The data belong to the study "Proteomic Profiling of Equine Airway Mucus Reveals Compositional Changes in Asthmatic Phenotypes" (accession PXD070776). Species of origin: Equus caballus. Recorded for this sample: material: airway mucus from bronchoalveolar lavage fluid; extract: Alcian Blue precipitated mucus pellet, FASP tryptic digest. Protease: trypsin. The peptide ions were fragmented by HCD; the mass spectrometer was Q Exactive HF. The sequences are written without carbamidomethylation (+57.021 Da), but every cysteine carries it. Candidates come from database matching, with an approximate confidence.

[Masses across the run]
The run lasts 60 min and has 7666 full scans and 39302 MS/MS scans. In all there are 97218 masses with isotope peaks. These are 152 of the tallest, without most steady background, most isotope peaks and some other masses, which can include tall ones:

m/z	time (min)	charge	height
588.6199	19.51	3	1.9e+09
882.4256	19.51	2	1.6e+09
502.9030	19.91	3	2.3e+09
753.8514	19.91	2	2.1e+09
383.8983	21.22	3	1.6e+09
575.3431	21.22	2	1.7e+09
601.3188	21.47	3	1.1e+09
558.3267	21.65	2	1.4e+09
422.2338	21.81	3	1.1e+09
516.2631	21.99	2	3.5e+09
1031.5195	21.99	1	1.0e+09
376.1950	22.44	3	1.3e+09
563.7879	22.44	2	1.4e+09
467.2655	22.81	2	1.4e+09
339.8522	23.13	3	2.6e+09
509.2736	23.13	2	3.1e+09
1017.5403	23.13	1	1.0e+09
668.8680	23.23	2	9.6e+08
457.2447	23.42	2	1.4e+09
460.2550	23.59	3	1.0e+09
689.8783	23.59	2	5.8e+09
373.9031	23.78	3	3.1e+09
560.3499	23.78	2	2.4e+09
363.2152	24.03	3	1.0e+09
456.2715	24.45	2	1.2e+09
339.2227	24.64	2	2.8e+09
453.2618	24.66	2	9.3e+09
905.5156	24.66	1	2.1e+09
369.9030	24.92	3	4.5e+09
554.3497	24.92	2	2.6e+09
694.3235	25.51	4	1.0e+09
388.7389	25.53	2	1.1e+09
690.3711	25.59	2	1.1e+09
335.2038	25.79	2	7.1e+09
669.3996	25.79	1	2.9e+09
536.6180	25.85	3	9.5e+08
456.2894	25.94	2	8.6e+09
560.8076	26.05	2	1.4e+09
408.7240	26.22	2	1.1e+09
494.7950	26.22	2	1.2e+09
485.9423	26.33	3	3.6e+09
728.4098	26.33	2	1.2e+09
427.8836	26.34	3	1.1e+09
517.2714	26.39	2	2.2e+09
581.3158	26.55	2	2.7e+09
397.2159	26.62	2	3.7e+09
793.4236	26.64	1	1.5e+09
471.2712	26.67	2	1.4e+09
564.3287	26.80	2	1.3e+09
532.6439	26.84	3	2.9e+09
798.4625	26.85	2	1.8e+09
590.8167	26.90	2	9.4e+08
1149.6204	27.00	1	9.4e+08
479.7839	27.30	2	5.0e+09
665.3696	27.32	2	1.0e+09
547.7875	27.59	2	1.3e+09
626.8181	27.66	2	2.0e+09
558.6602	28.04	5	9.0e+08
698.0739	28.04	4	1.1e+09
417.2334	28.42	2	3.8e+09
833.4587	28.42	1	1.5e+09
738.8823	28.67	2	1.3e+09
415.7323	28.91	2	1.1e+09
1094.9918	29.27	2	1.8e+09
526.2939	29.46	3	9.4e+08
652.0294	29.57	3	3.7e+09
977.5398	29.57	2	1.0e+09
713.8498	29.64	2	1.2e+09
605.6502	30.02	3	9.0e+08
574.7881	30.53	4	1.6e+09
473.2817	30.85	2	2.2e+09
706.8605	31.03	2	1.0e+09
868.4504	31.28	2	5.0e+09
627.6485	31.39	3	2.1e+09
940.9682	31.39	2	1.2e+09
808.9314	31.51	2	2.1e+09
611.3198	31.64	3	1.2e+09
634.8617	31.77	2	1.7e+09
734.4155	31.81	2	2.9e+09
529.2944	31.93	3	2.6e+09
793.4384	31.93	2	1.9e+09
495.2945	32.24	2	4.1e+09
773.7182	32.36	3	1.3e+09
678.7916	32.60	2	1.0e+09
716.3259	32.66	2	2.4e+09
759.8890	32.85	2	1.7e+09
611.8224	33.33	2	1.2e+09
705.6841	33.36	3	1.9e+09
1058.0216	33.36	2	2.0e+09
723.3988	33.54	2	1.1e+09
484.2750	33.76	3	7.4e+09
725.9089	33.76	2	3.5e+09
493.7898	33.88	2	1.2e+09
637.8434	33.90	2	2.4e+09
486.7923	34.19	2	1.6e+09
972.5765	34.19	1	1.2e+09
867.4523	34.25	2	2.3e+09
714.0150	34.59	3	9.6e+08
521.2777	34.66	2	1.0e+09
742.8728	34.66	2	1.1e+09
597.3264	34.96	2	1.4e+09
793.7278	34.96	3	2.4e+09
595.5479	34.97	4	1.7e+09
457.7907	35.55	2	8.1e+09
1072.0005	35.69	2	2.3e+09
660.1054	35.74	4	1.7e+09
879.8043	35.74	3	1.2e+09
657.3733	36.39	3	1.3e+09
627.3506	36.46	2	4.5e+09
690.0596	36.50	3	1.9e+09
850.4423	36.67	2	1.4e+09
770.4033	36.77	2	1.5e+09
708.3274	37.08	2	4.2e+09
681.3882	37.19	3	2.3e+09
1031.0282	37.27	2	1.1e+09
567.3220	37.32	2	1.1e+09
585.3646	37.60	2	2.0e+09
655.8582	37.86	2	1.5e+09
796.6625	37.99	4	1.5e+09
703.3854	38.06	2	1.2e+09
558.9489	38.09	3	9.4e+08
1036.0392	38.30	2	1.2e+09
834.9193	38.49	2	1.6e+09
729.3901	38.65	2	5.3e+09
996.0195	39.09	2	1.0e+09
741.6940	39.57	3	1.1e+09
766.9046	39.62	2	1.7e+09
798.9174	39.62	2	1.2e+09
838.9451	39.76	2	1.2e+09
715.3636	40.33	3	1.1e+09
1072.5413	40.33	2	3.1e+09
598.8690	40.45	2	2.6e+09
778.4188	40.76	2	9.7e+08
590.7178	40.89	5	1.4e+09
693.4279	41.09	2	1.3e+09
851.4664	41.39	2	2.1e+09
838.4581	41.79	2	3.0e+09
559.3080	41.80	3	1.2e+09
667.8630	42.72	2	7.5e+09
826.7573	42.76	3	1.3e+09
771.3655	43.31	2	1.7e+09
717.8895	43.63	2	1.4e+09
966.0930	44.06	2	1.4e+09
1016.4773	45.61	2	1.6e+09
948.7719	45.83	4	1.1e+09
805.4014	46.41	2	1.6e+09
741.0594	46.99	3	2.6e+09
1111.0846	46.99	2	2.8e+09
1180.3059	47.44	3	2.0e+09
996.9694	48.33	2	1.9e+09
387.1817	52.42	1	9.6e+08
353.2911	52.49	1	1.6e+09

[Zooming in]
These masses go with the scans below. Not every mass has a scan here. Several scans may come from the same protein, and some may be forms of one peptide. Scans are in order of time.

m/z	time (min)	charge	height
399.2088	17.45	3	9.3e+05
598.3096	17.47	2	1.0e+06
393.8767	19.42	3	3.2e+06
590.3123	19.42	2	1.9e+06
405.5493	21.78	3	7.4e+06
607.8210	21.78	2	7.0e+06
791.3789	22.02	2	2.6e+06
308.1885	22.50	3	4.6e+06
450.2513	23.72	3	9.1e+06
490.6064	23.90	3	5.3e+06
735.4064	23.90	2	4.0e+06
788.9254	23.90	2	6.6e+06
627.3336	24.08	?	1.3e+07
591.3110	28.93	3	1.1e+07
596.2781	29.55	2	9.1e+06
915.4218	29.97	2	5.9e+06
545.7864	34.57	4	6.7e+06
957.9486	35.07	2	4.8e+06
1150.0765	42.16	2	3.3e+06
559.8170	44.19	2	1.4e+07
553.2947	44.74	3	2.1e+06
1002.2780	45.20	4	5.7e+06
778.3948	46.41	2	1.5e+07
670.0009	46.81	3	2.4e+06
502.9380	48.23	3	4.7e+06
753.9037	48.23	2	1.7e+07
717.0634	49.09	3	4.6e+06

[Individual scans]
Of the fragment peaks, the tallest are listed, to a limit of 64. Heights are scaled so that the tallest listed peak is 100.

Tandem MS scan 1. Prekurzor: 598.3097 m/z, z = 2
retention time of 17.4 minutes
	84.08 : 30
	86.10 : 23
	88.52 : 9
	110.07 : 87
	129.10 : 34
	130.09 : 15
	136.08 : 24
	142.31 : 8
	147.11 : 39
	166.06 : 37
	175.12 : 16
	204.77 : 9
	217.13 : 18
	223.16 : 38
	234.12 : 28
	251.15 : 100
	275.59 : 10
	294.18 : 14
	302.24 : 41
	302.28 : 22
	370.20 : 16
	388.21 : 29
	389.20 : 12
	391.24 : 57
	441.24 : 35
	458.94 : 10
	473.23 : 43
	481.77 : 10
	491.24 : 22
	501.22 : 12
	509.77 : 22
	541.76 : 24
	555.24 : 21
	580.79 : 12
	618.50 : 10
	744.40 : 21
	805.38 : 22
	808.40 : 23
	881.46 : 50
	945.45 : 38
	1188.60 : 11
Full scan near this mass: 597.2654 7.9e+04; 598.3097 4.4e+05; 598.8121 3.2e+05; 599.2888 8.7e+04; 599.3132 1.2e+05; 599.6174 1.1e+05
Interpretation: LHHGM(+15.99)NVPFK (confident, 99%)
From: Ragulator complex protein LAMTOR4 (LAMTOR4, F7AE84)
Assigned peaks:
84.08: immonium K-NH3
86.10: immonium L/I
110.07: immonium H
129.10: y1-H2O
130.09: y1-NH3
147.11: y1
223.16: a2
251.15: b2
294.18: y2
370.20: b3-H2O
388.21: b3
391.24: y3
441.24: y8-CH4SO^2+
473.23: y8^2+
509.77: y9-CH4SO^2+
541.76: y9^2+
744.40: y7-CH4SO
805.38: b7
808.40: y7
881.46: y8-CH4SO
945.45: y8

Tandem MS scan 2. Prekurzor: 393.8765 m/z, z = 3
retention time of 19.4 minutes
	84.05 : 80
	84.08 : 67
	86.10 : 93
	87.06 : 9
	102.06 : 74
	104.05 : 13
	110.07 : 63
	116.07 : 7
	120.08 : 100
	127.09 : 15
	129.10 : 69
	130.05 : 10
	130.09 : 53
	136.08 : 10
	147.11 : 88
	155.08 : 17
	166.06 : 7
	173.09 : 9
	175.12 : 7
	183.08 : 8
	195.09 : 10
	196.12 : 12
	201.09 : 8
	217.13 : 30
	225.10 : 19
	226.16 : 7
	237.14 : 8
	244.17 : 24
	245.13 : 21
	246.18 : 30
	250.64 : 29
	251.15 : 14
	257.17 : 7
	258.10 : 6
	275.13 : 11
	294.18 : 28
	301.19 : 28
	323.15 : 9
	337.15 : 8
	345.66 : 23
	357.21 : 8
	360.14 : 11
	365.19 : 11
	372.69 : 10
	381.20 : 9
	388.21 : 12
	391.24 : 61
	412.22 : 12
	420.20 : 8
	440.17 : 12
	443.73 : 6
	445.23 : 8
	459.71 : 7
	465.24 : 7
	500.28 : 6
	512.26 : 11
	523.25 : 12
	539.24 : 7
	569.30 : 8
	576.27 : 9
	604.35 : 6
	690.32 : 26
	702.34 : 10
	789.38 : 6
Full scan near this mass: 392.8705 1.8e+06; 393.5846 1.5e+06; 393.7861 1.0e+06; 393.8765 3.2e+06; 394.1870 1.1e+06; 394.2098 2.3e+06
Against scan 1, this peptide measures about 16.00 Da lighter. Shared peaks include scan 1's b2, b3, y1, y2 and y3. Shifted by that mass, divided by the ion's charge: scan 1's b7 to 789.38, y8^2+ to 465.24.
Interpretation: LHHGMNVPFK (confident, 99%)
From: Ragulator complex protein LAMTOR4 (LAMTOR4, F7AE84)
Assigned peaks:
84.08: immonium K-NH3
86.10: immonium L/I
87.06: immonium N
104.05: immonium M
110.07: immonium H
120.08: immonium F
129.10: y1-H2O
130.09: y1-NH3
147.11: y1
195.09: internal HG
196.12: y3^2+
217.13: internal PF-CO
245.13: internal PF
251.15: b2
275.13: internal HH
294.18: y2
337.15: b6-NH3^2+
345.66: b6^2+
388.21: b3
391.24: y3
440.17: internal HGMN
443.73: b8^2+
445.23: b4
465.24: y8^2+
576.27: b5
604.35: y5
690.32: b6
789.38: b7

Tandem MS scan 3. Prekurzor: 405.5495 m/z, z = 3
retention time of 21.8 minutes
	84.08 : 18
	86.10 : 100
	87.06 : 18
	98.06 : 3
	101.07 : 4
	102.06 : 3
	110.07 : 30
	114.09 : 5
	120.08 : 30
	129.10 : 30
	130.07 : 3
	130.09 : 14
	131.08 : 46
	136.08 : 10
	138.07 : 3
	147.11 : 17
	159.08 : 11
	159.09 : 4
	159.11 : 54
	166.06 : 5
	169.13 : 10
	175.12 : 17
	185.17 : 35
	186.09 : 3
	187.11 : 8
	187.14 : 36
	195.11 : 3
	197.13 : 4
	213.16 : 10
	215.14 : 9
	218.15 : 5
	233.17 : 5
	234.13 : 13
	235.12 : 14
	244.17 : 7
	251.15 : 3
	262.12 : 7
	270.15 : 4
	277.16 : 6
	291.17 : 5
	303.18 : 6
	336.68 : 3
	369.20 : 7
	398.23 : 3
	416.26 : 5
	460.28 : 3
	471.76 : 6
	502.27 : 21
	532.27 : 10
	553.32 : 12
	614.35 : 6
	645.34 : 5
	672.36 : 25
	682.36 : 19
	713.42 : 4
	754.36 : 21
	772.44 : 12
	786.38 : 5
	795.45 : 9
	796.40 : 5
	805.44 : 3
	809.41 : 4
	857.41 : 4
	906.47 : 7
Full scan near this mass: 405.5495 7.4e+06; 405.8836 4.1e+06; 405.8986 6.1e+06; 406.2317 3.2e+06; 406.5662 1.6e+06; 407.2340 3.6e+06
Interpretation: SANFIEHIQR (confident, 99%)
From: RING-type E3 ubiquitin transferase (RNF114, A0A9L0RC26)
Assigned peaks:
86.10: immonium L/I
87.06: immonium N
101.07: immonium Q
102.06: immonium E
110.07: immonium H
120.08: immonium F
131.08: a2
159.08: b2
175.12: y1
277.16: y4^2+
303.18: y2
398.23: y6^2+
416.26: y3
471.76: y7^2+
553.32: y4
682.36: y5
795.45: y6

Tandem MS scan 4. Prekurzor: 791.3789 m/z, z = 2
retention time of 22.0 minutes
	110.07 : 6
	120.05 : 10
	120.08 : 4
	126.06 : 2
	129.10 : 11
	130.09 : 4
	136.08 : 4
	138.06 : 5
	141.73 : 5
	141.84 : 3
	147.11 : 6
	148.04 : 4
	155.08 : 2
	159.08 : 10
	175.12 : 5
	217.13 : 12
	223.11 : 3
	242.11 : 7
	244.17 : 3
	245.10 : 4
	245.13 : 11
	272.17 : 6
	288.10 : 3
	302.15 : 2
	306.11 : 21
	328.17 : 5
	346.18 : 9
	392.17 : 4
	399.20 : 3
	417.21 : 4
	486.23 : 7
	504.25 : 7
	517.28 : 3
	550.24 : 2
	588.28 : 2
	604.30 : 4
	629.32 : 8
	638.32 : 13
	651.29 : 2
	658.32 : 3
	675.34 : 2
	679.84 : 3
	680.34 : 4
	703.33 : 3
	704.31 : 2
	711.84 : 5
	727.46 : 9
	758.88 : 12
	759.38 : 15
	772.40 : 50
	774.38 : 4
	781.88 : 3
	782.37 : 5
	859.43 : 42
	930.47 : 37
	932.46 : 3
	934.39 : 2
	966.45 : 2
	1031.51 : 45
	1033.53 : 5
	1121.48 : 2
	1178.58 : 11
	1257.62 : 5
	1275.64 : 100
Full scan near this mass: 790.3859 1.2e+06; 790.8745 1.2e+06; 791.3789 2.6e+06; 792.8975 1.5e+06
Interpretation: SAM(+15.99)PFTASPASSSAPR with an M+1 precursor (confident, 99%)
From: PDZ and LIM domain 1 (PDLIM1, A0A9L0S3Z5)
Assigned peaks:
120.08: immonium F
159.08: b2
175.12: y1
217.13: internal PF-CO
242.11: b3-CH4SO
245.10: internal M(+15.99)P
245.13: internal PF
272.17: y2
288.10: b3-H2O
306.11: b3
328.17: internal PFT-H2O
346.18: internal PFT
392.17: internal M(+15.99)PF
417.21: internal PFTA
486.23: b5-CH4SO
504.25: internal PFTAS
517.28: y5
550.24: b5
604.30: y6
629.32: y13-H2O^2+
638.32: y13^2+
651.29: b6
658.32: y7-NH3
675.34: y7
679.84: y14-CH4SO^2+
680.34: y14-CH4SO^2+ iso1
703.33: y14-NH3^2+
704.31: b7-H2O
711.84: y14^2+
758.88: precursor-CH4SO^2+
759.38: precursor-CH4SO^2+ iso1
772.40: y8
781.88: precursor-H2O^2+
782.37: precursor-NH3^2+
859.43: y9
930.47: y10
1031.51: y11
1178.58: y12
1257.62: y13-H2O
1275.64: y13

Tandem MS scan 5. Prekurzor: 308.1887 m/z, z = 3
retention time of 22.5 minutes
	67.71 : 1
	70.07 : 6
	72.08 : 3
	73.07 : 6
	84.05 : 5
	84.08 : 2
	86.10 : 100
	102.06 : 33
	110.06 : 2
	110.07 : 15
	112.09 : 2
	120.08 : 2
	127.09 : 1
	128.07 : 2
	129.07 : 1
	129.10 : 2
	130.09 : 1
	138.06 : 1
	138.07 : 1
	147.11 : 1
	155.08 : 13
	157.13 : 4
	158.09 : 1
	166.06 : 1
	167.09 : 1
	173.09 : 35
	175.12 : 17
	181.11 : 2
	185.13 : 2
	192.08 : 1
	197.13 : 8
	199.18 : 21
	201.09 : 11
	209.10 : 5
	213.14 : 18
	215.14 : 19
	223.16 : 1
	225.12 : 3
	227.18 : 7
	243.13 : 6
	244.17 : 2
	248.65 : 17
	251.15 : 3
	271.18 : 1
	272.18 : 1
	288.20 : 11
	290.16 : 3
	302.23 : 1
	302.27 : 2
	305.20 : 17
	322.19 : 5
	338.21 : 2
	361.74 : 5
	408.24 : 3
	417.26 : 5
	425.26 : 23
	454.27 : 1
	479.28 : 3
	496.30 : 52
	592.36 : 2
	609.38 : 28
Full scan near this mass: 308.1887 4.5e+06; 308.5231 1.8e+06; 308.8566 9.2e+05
Interpretation: AELLAHLR (confident, 99%)
From: Collagen alpha-3(VI) chain (COL6A3, A0A5F5PTP6)
Assigned peaks:
84.05: immonium E-H2O
86.10: immonium L/I
102.06: immonium E
110.07: immonium H
112.09: immonium R-NH3
157.13: internal LA-CO
158.09: y1-NH3
173.09: a2
175.12: y1
181.11: internal AH-CO
185.13: internal LA
199.18: internal LL-CO
201.09: b2
209.10: internal AH
213.14: y3^2+
215.14: internal EL-CO
223.16: internal HL-CO
225.12: internal EL-H2O
227.18: internal LL
243.13: internal EL
248.65: y4^2+
251.15: internal HL
271.18: y2-NH3
288.20: y2
305.20: y5^2+
322.19: internal LAH
361.74: y6^2+
408.24: y3-NH3
417.26: y7-H2O^2+
425.26: y3
479.28: y4-NH3
496.30: y4
592.36: y5-NH3
609.38: y5

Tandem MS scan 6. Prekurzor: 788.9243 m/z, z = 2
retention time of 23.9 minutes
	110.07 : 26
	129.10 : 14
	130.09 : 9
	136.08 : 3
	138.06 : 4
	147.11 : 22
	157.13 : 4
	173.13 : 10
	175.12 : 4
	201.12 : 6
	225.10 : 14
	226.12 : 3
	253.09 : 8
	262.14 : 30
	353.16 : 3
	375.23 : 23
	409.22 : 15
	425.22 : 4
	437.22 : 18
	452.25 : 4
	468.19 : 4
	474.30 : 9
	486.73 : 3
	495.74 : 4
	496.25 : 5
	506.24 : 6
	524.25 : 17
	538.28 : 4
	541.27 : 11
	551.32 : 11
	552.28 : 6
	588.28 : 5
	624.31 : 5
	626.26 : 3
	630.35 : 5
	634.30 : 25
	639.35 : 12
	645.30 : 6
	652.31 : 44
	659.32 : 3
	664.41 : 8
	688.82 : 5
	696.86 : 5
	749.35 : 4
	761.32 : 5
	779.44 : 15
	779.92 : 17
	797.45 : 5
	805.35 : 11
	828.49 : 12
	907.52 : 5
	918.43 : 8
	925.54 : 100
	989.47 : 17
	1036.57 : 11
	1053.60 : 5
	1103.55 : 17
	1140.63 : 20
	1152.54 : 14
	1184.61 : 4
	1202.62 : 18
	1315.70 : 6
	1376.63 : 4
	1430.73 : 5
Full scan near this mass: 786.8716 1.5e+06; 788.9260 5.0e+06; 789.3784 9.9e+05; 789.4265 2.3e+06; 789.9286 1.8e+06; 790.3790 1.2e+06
Interpretation: ALDHSQPPSGLVIDK (confident, 99%)
From: PDZ and LIM domain 1 (PDLIM1, A0A9L0S3Z5)
Assigned peaks:
110.07: immonium H
129.10: y1-H2O
130.09: y1-NH3
147.11: y1
157.13: a2
225.10: internal HS
226.12: internal QP
253.09: internal DH
262.14: y2
353.16: internal HSQ
375.23: y3
409.22: a4
437.22: b4
452.25: internal PPSGL
468.19: internal DHSQ
474.30: y4
486.73: b10-H2O^2+
495.74: b10^2+
496.25: a5
506.24: b5-H2O
524.25: b5
551.32: internal PPSGLV
552.28: b11^2+
624.31: a6
630.35: y12-H2O^2+
634.30: b6-H2O
639.35: y12^2+
652.31: b6
696.86: y13^2+
779.92: precursor-H2O^2+
828.49: y8
907.52: y9-H2O
925.54: y9
1036.57: y10-NH3
1053.60: y10
1103.55: b11
1140.63: y11
1184.61: b12-H2O
1202.62: b12
1315.70: b13
1430.73: b14

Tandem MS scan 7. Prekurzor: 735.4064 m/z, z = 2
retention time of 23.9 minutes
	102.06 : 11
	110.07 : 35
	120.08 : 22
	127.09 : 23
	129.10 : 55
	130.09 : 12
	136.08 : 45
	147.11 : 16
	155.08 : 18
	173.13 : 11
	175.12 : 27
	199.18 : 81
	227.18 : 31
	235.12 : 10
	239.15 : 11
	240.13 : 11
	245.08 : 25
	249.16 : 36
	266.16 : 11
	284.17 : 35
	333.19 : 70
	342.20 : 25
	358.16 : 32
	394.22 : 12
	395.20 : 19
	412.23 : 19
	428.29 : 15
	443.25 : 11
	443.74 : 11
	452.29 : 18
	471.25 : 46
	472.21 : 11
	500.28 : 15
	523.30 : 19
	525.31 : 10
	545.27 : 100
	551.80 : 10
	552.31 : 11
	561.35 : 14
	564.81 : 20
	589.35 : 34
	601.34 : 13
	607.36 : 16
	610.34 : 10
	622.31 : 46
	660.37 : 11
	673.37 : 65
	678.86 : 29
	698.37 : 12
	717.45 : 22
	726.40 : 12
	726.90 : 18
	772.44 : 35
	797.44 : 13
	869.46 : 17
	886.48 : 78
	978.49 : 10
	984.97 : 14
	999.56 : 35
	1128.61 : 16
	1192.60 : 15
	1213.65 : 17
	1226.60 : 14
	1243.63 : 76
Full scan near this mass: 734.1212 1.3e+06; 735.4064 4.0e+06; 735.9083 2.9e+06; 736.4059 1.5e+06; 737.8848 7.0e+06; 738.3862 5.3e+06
Interpretation: IIDELNVKPDGTR (confident, 99%)
From: Collagen alpha-3(VI) chain (COL6A3, A0A5F5PTP6)
Assigned peaks:
102.06: immonium E
175.12: y1
199.18: a2
227.18: b2
245.08: internal DE
333.19: y3
342.20: b3
358.16: internal IDE
443.25: a4
443.74: y8^2+
471.25: b4
472.21: internal DELN
500.28: y9^2+
545.27: y5
564.81: y10^2+
673.37: y6
678.86: y12^2+
698.37: b6
726.40: precursor-H2O^2+
726.90: precursor-H2O^2+ iso1
772.44: y7
797.44: b7
869.46: y8-NH3
886.48: y8
999.56: y9
1128.61: y10
1226.60: y11-NH3
1243.63: y11

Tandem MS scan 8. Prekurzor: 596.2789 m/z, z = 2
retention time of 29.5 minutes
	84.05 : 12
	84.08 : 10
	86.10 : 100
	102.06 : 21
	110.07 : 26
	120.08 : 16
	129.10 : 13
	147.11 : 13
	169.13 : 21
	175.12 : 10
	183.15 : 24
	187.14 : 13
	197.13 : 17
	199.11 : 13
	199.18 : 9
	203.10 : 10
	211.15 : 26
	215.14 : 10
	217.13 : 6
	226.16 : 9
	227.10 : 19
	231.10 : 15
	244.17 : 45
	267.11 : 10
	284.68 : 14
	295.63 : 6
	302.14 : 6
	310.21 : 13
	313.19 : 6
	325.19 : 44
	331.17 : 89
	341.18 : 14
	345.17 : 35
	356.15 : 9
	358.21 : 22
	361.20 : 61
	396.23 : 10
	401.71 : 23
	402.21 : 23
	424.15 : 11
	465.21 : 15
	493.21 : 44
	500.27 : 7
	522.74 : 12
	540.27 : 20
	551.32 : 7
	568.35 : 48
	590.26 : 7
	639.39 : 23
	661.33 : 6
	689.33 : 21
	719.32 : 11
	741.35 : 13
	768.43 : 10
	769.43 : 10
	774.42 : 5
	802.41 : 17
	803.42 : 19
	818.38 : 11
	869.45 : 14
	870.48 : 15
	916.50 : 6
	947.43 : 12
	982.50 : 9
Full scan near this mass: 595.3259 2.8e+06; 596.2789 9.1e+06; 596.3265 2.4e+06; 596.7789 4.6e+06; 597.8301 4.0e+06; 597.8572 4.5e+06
Interpretation: FPEVNEDWR (probable, 90%)
From: CD44 antigen (CD44, A0A3Q2HEJ5)
Assigned peaks:
84.05: immonium E-H2O
102.06: immonium E
120.08: immonium F
175.12: y1
217.13: a2
361.20: y2
465.21: y7-H2O^2+
522.74: y8^2+
818.38: y6
947.43: y7

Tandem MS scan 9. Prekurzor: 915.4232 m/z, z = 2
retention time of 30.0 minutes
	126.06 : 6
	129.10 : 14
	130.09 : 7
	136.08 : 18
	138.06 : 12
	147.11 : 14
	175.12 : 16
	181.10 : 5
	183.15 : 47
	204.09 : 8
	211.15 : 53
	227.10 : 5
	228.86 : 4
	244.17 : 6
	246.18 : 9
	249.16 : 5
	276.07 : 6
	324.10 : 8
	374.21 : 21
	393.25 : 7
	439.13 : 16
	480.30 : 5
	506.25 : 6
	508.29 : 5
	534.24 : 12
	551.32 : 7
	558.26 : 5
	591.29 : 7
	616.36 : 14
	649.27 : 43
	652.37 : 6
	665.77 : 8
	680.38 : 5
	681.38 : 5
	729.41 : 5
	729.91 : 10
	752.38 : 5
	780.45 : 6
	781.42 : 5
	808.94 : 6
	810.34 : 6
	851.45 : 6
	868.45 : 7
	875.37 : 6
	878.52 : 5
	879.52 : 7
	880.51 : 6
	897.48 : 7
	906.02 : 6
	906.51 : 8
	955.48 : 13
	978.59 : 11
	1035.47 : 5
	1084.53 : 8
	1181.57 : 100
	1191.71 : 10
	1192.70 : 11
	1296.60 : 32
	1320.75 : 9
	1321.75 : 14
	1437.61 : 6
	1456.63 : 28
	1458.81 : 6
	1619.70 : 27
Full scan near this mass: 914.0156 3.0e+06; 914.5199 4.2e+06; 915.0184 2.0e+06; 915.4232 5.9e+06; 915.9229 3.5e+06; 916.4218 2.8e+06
Interpretation: PLYCDPESSETSAFVK (confident, 99%)
From: Carboxypeptidase (SCPEP1, F7ACF3)
Assigned peaks:
129.10: y1-H2O
130.09: y1-NH3
136.08: immonium Y
147.11: y1
183.15: a2
211.15: b2
227.10: internal PE
246.18: y2
276.07: internal CD
324.10: internal YC
374.21: b3
393.25: y3
439.13: internal YCD
506.25: a4
534.24: b4
551.32: y5
591.29: y11^2+
649.27: b5
652.37: y6
781.42: y7
810.34: y14^2+
868.45: y8
875.37: b7
955.48: y9
1084.53: y10
1181.57: y11
1296.60: y12
1437.61: b13
1456.63: y13
1619.70: y14

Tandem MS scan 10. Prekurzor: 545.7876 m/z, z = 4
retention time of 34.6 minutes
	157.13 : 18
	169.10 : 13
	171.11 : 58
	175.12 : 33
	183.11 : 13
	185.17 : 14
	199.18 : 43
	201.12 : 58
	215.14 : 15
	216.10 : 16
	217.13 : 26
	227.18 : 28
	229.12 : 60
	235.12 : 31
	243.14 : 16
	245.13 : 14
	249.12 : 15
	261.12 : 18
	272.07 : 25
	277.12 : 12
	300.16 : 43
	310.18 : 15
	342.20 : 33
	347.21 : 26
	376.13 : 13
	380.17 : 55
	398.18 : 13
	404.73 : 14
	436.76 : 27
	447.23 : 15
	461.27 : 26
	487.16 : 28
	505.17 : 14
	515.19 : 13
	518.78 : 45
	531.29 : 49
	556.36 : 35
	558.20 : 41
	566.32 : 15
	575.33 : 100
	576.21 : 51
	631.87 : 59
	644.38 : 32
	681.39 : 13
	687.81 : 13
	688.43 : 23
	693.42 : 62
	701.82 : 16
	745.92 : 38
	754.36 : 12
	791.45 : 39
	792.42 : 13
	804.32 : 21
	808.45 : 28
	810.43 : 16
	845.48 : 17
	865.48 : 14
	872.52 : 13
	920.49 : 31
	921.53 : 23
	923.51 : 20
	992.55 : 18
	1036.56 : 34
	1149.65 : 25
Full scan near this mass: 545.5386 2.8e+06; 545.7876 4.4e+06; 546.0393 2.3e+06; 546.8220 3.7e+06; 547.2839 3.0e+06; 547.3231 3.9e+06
Interpretation: ECSQALDLILDIDHGRPVK with an M+1 precursor (confident, 99%)
From: 1-alkyl-2-acetylglycerophosphocholine esterase (PLA2G7, A0A9L0S6X4)
Assigned peaks:
272.07: b2-H2O
300.16: internal ALD
342.20: internal LDL
347.21: y6^2+
404.73: y7^2+
461.27: y8^2+
487.16: b4-H2O
505.17: b4
518.78: y9^2+
556.36: y5
558.20: b5-H2O
566.32: y10-H2O^2+
575.33: y10^2+
576.21: b5
631.87: y11^2+
693.42: y6
745.92: y13^2+
804.32: b7
808.45: y7
921.53: y8
1036.56: y9
1149.65: y10

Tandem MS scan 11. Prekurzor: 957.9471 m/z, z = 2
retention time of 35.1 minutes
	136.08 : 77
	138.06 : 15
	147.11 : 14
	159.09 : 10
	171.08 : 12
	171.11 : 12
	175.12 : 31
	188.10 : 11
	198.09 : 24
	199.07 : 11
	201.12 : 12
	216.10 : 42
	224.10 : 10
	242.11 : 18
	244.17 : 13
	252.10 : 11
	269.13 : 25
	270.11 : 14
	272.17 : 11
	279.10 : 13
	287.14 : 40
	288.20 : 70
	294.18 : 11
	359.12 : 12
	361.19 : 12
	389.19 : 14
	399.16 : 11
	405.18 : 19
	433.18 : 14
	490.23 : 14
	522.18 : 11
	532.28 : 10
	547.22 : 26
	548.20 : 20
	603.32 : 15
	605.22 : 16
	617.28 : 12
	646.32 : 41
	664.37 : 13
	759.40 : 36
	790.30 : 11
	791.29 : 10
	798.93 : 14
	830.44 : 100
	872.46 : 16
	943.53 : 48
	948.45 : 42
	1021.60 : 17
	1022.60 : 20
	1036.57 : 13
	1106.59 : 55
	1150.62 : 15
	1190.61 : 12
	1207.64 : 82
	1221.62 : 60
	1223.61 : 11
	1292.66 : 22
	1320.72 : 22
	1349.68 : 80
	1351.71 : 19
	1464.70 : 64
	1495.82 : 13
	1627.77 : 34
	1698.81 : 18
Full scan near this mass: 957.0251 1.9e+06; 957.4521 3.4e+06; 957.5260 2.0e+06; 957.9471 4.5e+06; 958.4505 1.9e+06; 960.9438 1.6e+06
Interpretation: QSAYDGADYIALNEDLR with an M+1 precursor (probable, 85%); or anything else (unlikely, 15%)
From: Ig-like domain-containing protein (A0A9R1SCU5)
Assigned peaks:
136.08: immonium Y
175.12: y1
188.10: a2
198.09: b2-H2O
199.07: b2-NH3
216.10: b2
269.13: b3-H2O
270.11: b3-NH3
279.10: internal YD
287.14: b3
288.20: y2
359.12: internal NED
433.18: b4-NH3
532.28: y4
547.22: b5-H2O
548.20: b5-NH3
605.22: b6-NH3
646.32: y5
759.40: y6
791.29: b8-NH3
830.44: y7
943.53: y8
948.45: precursor-H2O^2+
1106.59: y9
1221.62: y10
1292.66: y11
1349.68: y12
1464.70: y13
1627.77: y14
1698.81: y15

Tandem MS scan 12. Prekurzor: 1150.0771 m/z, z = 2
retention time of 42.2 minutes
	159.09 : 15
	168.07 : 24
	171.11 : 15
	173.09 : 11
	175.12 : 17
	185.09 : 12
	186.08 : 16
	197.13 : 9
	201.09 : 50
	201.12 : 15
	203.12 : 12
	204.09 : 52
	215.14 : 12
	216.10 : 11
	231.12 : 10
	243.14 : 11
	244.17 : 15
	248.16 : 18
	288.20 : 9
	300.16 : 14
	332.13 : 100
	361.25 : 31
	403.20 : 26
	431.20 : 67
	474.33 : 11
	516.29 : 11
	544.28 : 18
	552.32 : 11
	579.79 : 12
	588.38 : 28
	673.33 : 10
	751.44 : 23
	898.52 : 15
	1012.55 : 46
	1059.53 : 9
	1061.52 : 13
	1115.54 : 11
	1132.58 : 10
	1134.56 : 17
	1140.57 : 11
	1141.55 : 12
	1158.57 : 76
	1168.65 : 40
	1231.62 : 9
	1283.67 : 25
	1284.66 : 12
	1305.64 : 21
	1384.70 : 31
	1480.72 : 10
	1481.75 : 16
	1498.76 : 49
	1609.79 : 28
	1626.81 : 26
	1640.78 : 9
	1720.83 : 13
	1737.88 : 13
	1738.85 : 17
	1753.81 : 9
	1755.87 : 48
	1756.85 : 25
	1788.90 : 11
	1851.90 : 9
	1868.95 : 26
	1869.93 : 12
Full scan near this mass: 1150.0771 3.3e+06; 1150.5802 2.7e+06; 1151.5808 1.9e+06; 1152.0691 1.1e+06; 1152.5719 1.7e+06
Interpretation: AEMVIEQNTDGVNFYNILTK (confident, 99%)
From: Carboxypeptidase (SCPEP1, F7ACF3)
Assigned peaks:
173.09: a2
197.13: internal LT-H2O
201.09: b2
203.12: internal MV-CO
215.14: internal LT
216.10: internal NT
231.12: internal MV
243.14: internal IE
248.16: y2
332.13: b3
361.25: y3
403.20: a4
431.20: b4
474.33: y4
516.29: a5
544.28: b5
588.38: y5
673.33: b6
751.44: y6
1012.55: y8
1141.55: precursor-NH3^2+
1168.65: y10
1283.67: y11
1498.76: y13
1609.79: y14-NH3
1626.81: y14
1738.85: y15-NH3
1755.87: y15
1868.95: y16

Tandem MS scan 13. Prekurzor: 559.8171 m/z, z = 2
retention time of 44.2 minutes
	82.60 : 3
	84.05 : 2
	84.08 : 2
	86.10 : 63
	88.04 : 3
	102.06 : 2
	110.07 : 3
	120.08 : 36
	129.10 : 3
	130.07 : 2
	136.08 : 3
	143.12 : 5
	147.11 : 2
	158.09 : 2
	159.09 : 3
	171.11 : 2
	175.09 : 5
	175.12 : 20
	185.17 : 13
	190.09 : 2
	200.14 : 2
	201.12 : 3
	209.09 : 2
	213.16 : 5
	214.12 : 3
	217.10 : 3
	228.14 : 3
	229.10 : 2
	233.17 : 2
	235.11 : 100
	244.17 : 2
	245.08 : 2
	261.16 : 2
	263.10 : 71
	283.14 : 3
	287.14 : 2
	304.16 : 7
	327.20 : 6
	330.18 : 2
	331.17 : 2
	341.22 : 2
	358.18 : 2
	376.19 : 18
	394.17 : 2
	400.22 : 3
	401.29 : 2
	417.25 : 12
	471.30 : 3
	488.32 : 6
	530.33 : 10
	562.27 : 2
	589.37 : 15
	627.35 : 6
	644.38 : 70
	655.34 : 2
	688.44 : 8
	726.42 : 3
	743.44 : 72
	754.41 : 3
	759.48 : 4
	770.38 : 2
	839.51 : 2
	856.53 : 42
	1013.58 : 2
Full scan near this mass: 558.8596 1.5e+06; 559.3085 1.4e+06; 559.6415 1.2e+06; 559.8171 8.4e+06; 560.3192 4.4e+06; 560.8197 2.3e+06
Interpretation: DFLVNLLER (confident, 99%)
From: Collagen alpha-3(VI) chain (COL6A3, A0A5F5PTP6)
Assigned peaks:
84.05: immonium E-H2O
86.10: immonium L/I
88.04: a1
102.06: immonium E
120.08: immonium F
158.09: y1-NH3
175.12: y1
185.17: internal LV-CO
200.14: internal NL-CO
213.16: internal LV
214.12: internal VN
228.14: internal NL
233.17: internal FL-CO
235.11: a2
261.16: internal FL
263.10: b2
287.14: y2-NH3
304.16: y2
327.20: internal LVN
341.22: internal NLL
358.18: b3-H2O
376.19: b3
400.22: y3-NH3
417.25: y3
530.33: y4
627.35: y5-NH3
644.38: y5
726.42: y6-NH3
743.44: y6
839.51: y7-NH3
856.53: y7

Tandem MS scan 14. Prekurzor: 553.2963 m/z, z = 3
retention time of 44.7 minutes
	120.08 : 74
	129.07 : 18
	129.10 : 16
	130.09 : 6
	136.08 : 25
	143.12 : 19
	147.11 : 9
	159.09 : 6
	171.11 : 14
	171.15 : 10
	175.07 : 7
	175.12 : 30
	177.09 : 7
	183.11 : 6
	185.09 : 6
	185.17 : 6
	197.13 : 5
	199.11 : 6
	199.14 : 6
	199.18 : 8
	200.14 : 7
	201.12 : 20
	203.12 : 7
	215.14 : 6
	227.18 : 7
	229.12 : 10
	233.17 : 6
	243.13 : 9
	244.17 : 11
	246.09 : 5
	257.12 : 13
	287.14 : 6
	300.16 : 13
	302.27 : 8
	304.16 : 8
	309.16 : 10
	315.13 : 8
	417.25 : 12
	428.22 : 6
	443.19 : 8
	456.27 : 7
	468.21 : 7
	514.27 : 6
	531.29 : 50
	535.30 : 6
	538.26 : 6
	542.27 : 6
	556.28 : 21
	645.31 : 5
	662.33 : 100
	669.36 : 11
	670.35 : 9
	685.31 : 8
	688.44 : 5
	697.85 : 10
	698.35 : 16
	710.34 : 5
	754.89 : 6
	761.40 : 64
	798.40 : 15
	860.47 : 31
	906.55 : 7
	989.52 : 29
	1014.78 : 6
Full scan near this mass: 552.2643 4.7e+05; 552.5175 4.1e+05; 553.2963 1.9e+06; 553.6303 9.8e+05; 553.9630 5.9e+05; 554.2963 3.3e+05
Interpretation: GAQADLIEVVMNIER (confident, 99%)
From: Poly(ADP-ribose) polymerase family member 9 (PARP9, F6RXX0)
Assigned peaks:
129.07: b2
171.15: internal VV-CO
175.12: y1
199.14: internal VV
199.18: internal LI-CO
201.12: internal DL-CO
215.14: internal IE-CO
227.18: internal LI
229.12: internal DL
243.13: internal IE
246.09: internal MN
257.12: b3
287.14: y2-NH3
300.16: internal ADL
304.16: y2
315.13: internal QAD
417.25: y3
443.19: b5
514.27: y4-NH3
531.29: y4
538.26: b6-H2O
556.28: b6
645.31: y5-NH3
662.33: y5
669.36: b7
761.40: y6
798.40: b8
860.47: y7
989.52: y8

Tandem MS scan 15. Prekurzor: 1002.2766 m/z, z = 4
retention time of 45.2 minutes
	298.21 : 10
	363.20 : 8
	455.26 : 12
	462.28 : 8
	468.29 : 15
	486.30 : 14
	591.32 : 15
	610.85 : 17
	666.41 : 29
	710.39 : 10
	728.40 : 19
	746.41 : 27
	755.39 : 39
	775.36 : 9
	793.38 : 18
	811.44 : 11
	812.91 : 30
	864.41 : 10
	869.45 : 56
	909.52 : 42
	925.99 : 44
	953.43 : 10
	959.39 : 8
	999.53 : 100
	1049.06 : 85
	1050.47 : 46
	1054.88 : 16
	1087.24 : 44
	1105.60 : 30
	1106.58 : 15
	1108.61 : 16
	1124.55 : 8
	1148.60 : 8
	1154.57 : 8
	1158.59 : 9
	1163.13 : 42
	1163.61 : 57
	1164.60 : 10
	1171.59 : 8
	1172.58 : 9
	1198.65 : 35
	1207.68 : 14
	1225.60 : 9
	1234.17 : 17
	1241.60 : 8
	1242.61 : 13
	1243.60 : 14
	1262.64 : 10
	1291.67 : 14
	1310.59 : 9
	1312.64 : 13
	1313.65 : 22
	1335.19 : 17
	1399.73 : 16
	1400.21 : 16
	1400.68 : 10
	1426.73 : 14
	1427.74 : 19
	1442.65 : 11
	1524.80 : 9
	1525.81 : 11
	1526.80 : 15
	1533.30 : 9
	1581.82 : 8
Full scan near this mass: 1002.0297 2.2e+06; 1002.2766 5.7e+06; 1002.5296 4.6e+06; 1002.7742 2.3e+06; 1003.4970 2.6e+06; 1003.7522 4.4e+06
Interpretation: ILASTPYPPPAVESDAADIVFLIDSSDSVRPDGIAHIR with an M+1 precursor (confident, 99%)
From: Collagen alpha-3(VI) chain (COL6A3, A0A5F5PTP6)
Assigned peaks:
298.21: b3
363.20: internal PPPA
462.28: internal PPPAV
468.29: b5-H2O
486.30: b5
591.32: internal PPPAVE
610.85: y11^2+
666.41: y6
728.40: b7-H2O
746.41: b7
755.39: y14^2+
812.91: y15^2+
869.45: y16^2+
925.99: y17^2+
999.53: y18^2+
1049.06: y19^2+
1054.88: y30^3+
1087.24: y31^3+
1105.60: y20^2+
1108.61: b11
1163.13: y21^2+
1198.65: y22^2+
1207.68: b12
1234.17: y23^2+
1291.67: y24^2+
1335.19: y25^2+
1399.73: y26^2+
1533.30: y29^2+
1581.82: y30^2+

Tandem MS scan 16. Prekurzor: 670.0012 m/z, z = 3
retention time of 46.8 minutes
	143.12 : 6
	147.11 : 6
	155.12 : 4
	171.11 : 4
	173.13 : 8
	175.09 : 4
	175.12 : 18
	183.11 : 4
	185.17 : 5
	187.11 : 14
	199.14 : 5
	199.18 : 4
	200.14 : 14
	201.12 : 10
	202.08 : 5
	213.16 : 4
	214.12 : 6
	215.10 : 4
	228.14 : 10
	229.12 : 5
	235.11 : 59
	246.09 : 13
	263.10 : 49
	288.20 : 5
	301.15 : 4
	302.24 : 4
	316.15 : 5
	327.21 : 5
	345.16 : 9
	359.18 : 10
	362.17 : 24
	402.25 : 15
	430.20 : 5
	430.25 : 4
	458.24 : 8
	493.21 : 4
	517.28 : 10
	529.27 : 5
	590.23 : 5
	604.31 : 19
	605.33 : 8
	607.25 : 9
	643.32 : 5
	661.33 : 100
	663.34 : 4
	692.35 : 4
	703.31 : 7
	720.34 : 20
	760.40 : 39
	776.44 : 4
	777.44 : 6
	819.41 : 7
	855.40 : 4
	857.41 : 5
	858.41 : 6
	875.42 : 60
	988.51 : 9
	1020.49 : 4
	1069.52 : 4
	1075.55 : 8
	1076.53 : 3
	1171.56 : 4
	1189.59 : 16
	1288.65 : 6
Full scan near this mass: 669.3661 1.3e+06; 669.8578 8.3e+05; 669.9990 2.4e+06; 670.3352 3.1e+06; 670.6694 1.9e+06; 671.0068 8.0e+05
Interpretation: DFVMNIVNSLDVGSDNIR (confident, 99%)
From: Collagen alpha-3(VI) chain (COL6A3, A0A5F5PTP6)
Assigned peaks:
173.13: internal SL-CO
175.12: y1
183.11: internal SL-H2O
185.17: internal IV-CO
187.11: internal DV-CO
200.14: internal NI-CO
201.12: internal SL
202.08: internal NS
213.16: internal IV
214.12: internal VN
215.10: internal DV
228.14: internal NI
229.12: internal LD
235.11: a2
246.09: internal MN
263.10: b2
288.20: y2
301.15: internal VNS
316.15: internal SLD
327.21: internal NIV
345.16: internal VMN
359.18: internal MNI
362.17: b3
402.25: y3
430.20: internal NSLD
458.24: internal VMNI
493.21: b4
529.27: y10-H2O^2+
590.23: b5-NH3
604.31: y5
607.25: b5
643.32: y6-H2O
661.33: y6
692.35: a6
703.31: b6-NH3
720.34: b6
760.40: y7
819.41: b7
857.41: y8-H2O
875.42: y8
988.51: y9
1020.49: b9
1075.55: y10
1171.56: y11-H2O
1189.59: y11
1288.65: y12

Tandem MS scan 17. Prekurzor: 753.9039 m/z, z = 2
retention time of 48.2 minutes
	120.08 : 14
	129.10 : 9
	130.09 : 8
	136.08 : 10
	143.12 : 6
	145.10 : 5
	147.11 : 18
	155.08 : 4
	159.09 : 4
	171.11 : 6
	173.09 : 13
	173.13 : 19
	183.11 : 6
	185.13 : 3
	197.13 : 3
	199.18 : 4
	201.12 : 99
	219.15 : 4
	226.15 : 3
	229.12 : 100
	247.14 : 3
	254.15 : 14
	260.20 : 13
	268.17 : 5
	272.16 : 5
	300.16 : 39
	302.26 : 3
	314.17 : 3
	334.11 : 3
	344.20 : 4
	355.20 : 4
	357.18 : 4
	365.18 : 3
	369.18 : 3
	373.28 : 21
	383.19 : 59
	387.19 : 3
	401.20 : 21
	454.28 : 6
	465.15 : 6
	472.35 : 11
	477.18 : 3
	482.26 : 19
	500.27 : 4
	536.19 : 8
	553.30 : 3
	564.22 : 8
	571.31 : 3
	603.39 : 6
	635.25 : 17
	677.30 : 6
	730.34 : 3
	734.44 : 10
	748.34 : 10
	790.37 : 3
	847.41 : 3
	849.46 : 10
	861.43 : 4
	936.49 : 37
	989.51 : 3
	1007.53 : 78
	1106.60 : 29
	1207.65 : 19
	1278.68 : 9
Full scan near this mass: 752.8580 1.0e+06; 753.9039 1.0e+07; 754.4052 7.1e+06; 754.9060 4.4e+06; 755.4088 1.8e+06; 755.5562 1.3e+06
Interpretation: DLATVASDMMVLLK (confident, 99%)
From: Carboxypeptidase (SCPEP1, F7ACF3)
Assigned peaks:
129.10: y1-H2O
130.09: y1-NH3
143.12: internal VA-CO
145.10: internal AT-CO
147.11: y1
155.08: internal AT-H2O
171.11: internal VA
173.09: internal AT
185.13: internal LA
201.12: a2
229.12: b2
260.20: y2
272.16: a3
300.16: b3
334.11: internal SDM
344.20: internal MVL
373.28: y3
383.19: b4-H2O
401.20: b4
465.15: internal SDMM
472.35: y4
477.18: internal DMMV
482.26: b5-H2O
500.27: b5
553.30: b6-H2O
571.31: b6
603.39: y5
849.46: y7
936.49: y8
989.51: y9-H2O
1007.53: y9
1106.60: y10
1207.65: y11
1278.68: y12

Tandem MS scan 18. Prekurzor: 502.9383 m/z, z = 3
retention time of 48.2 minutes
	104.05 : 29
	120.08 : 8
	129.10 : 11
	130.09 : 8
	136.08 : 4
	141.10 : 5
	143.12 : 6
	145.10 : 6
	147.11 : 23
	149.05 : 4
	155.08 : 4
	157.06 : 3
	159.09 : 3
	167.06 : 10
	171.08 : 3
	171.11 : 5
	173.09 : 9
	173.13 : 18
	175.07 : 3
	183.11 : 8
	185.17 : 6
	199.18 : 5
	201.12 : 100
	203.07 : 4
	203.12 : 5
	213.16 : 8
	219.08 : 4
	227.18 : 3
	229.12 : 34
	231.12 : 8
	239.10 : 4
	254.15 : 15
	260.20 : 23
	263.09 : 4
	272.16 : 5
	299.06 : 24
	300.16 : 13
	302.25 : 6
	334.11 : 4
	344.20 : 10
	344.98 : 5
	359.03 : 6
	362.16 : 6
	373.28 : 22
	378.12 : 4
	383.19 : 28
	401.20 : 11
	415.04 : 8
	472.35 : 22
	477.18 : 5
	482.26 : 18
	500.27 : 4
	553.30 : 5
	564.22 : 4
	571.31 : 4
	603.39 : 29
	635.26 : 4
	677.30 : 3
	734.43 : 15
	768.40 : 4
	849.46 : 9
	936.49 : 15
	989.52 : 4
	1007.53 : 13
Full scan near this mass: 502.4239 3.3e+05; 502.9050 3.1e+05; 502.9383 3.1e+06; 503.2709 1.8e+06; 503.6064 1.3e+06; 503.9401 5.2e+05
The same neutral mass as scan 17, in a different charge state and at about the same time. The peaks in common include that scan's y1, y2, y3, y4, y5, y7, y8 and y9.
Interpretation: DLATVASDMMVLLK (confident, 99%)
From: Carboxypeptidase (SCPEP1, F7ACF3)
Assigned peaks:
104.05: immonium M
129.10: y1-H2O
130.09: y1-NH3
143.12: internal VA-CO
145.10: internal AT-CO
147.11: y1
155.08: internal AT-H2O
171.11: internal VA
173.09: internal AT
175.07: internal SD-CO
185.17: internal VL-CO
199.18: internal LL-CO
201.12: a2
203.07: internal SD
203.12: internal MV-CO
213.16: internal VL
227.18: internal LL
229.12: b2
231.12: internal MV
260.20: y2
263.09: internal MM
272.16: a3
300.16: b3
334.11: internal SDM
344.20: internal MVL
362.16: internal MMV
373.28: y3
378.12: internal DMM
383.19: b4-H2O
401.20: b4
472.35: y4
477.18: internal DMMV
482.26: b5-H2O
500.27: b5
553.30: b6-H2O
571.31: b6
603.39: y5
734.43: y6
849.46: y7
936.49: y8
989.52: y9-H2O
1007.53: y9

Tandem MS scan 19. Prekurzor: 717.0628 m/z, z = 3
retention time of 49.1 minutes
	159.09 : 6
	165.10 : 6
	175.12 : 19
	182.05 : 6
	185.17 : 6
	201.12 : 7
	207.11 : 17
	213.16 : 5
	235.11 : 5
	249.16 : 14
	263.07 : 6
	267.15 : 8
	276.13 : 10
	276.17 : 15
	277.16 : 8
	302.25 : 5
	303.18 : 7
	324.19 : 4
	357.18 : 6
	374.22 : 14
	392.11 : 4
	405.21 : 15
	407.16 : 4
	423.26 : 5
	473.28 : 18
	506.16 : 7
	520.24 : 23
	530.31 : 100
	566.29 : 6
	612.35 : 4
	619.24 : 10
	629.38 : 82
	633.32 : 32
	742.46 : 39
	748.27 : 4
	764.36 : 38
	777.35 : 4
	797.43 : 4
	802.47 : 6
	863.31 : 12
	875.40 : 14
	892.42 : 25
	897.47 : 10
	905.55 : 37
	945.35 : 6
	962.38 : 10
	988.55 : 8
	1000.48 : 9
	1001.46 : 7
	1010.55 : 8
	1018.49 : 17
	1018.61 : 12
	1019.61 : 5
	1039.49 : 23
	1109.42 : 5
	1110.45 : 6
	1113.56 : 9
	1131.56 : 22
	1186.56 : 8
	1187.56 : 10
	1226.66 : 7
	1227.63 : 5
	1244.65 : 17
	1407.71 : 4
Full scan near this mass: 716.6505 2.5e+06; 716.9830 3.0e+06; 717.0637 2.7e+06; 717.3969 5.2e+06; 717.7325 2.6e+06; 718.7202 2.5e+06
Interpretation: SFGDLQEQLLLYIVGVAQR (confident, 99%)
From: Collagen alpha-3(VI) chain (COL6A3, A0A5F5PTP6)
Assigned peaks:
175.12: y1
185.17: internal IV-CO
207.11: a2
213.16: internal IV
235.11: b2
249.16: internal LY-CO
277.16: internal LY
303.18: y2
357.18: y3-NH3
374.22: y3
407.16: b4
473.28: y4
520.24: b5
530.31: y5
612.35: y6-NH3
629.38: y6
742.46: y7
777.35: b7
1000.48: b9-H2O
1001.46: b9-NH3
1018.49: b9
1018.61: y9
1113.56: b10-H2O
1131.56: b10
1226.66: b11-H2O
1227.63: b11-NH3
1244.65: b11
1407.71: b12

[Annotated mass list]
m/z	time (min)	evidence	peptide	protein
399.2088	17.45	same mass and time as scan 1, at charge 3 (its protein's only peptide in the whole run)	LHHGM(+15.99)NVPFK	LAMTOR4 (rests on one peptide)
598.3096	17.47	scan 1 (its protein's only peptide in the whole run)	LHHGM(+15.99)NVPFK	LAMTOR4 (rests on one peptide)
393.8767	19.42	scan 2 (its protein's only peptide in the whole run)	LHHGMNVPFK	LAMTOR4 (rests on one peptide)
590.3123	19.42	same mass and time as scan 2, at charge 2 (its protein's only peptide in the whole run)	LHHGMNVPFK	LAMTOR4 (rests on one peptide)
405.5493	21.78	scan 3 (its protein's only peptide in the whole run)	SANFIEHIQR	RNF114 (rests on one peptide)
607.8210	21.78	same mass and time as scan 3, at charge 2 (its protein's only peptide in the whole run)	SANFIEHIQR	RNF114 (rests on one peptide)
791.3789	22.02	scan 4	SAM(+15.99)PFTASPASSSAPR with an M+1 precursor	PDLIM1
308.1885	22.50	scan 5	AELLAHLR	COL6A3
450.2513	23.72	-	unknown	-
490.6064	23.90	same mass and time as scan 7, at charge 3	IIDELNVKPDGTR	COL6A3
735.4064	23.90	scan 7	IIDELNVKPDGTR	COL6A3
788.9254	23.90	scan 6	ALDHSQPPSGLVIDK	PDLIM1
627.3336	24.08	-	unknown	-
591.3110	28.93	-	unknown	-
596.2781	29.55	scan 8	FPEVNEDWR	CD44
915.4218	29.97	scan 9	PLYCDPESSETSAFVK	SCPEP1
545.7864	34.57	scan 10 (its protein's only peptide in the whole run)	ECSQALDLILDIDHGRPVK with an M+1 precursor	PLA2G7 (rests on one peptide)
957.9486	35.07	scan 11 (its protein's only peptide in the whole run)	QSAYDGADYIALNEDLR with an M+1 precursor	Ig-like domain-containing protein (A0A9R1SCU5) (rests on one peptide)
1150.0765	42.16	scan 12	AEMVIEQNTDGVNFYNILTK	SCPEP1
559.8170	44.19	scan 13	DFLVNLLER	COL6A3
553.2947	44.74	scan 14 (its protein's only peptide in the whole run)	GAQADLIEVVMNIER	PARP9 (rests on one peptide)
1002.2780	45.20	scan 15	ILASTPYPPPAVESDAADIVFLIDSSDSVRPDGIAHIR with an M+1 precursor	COL6A3
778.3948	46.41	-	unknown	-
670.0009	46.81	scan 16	DFVMNIVNSLDVGSDNIR	COL6A3
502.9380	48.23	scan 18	DLATVASDMMVLLK	SCPEP1
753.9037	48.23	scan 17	DLATVASDMMVLLK	SCPEP1
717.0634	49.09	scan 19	SFGDLQEQLLLYIVGVAQR	COL6A3

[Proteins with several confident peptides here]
- Scans 4 and 6: 2 peptides of PDZ and LIM domain 1 (PDLIM1, A0A9L0S3Z5). These scans cover residues 97-112 and 152-166 of its 303 residues.
- Scans 5, 7, 13, 15, 16 and 19: 6 peptides of Collagen alpha-3(VI) chain (COL6A3, A0A5F5PTP6). These scans cover residues 369-377, 513-531, 766-783, 806-813, 968-980 and 1525-1562 of its 3273 residues.
- Scans 9, 12, 17 and 18: 3 peptides of Carboxypeptidase (SCPEP1, F7ACF3). These scans cover residues 130-143, 252-271 and 433-448 of its 484 residues.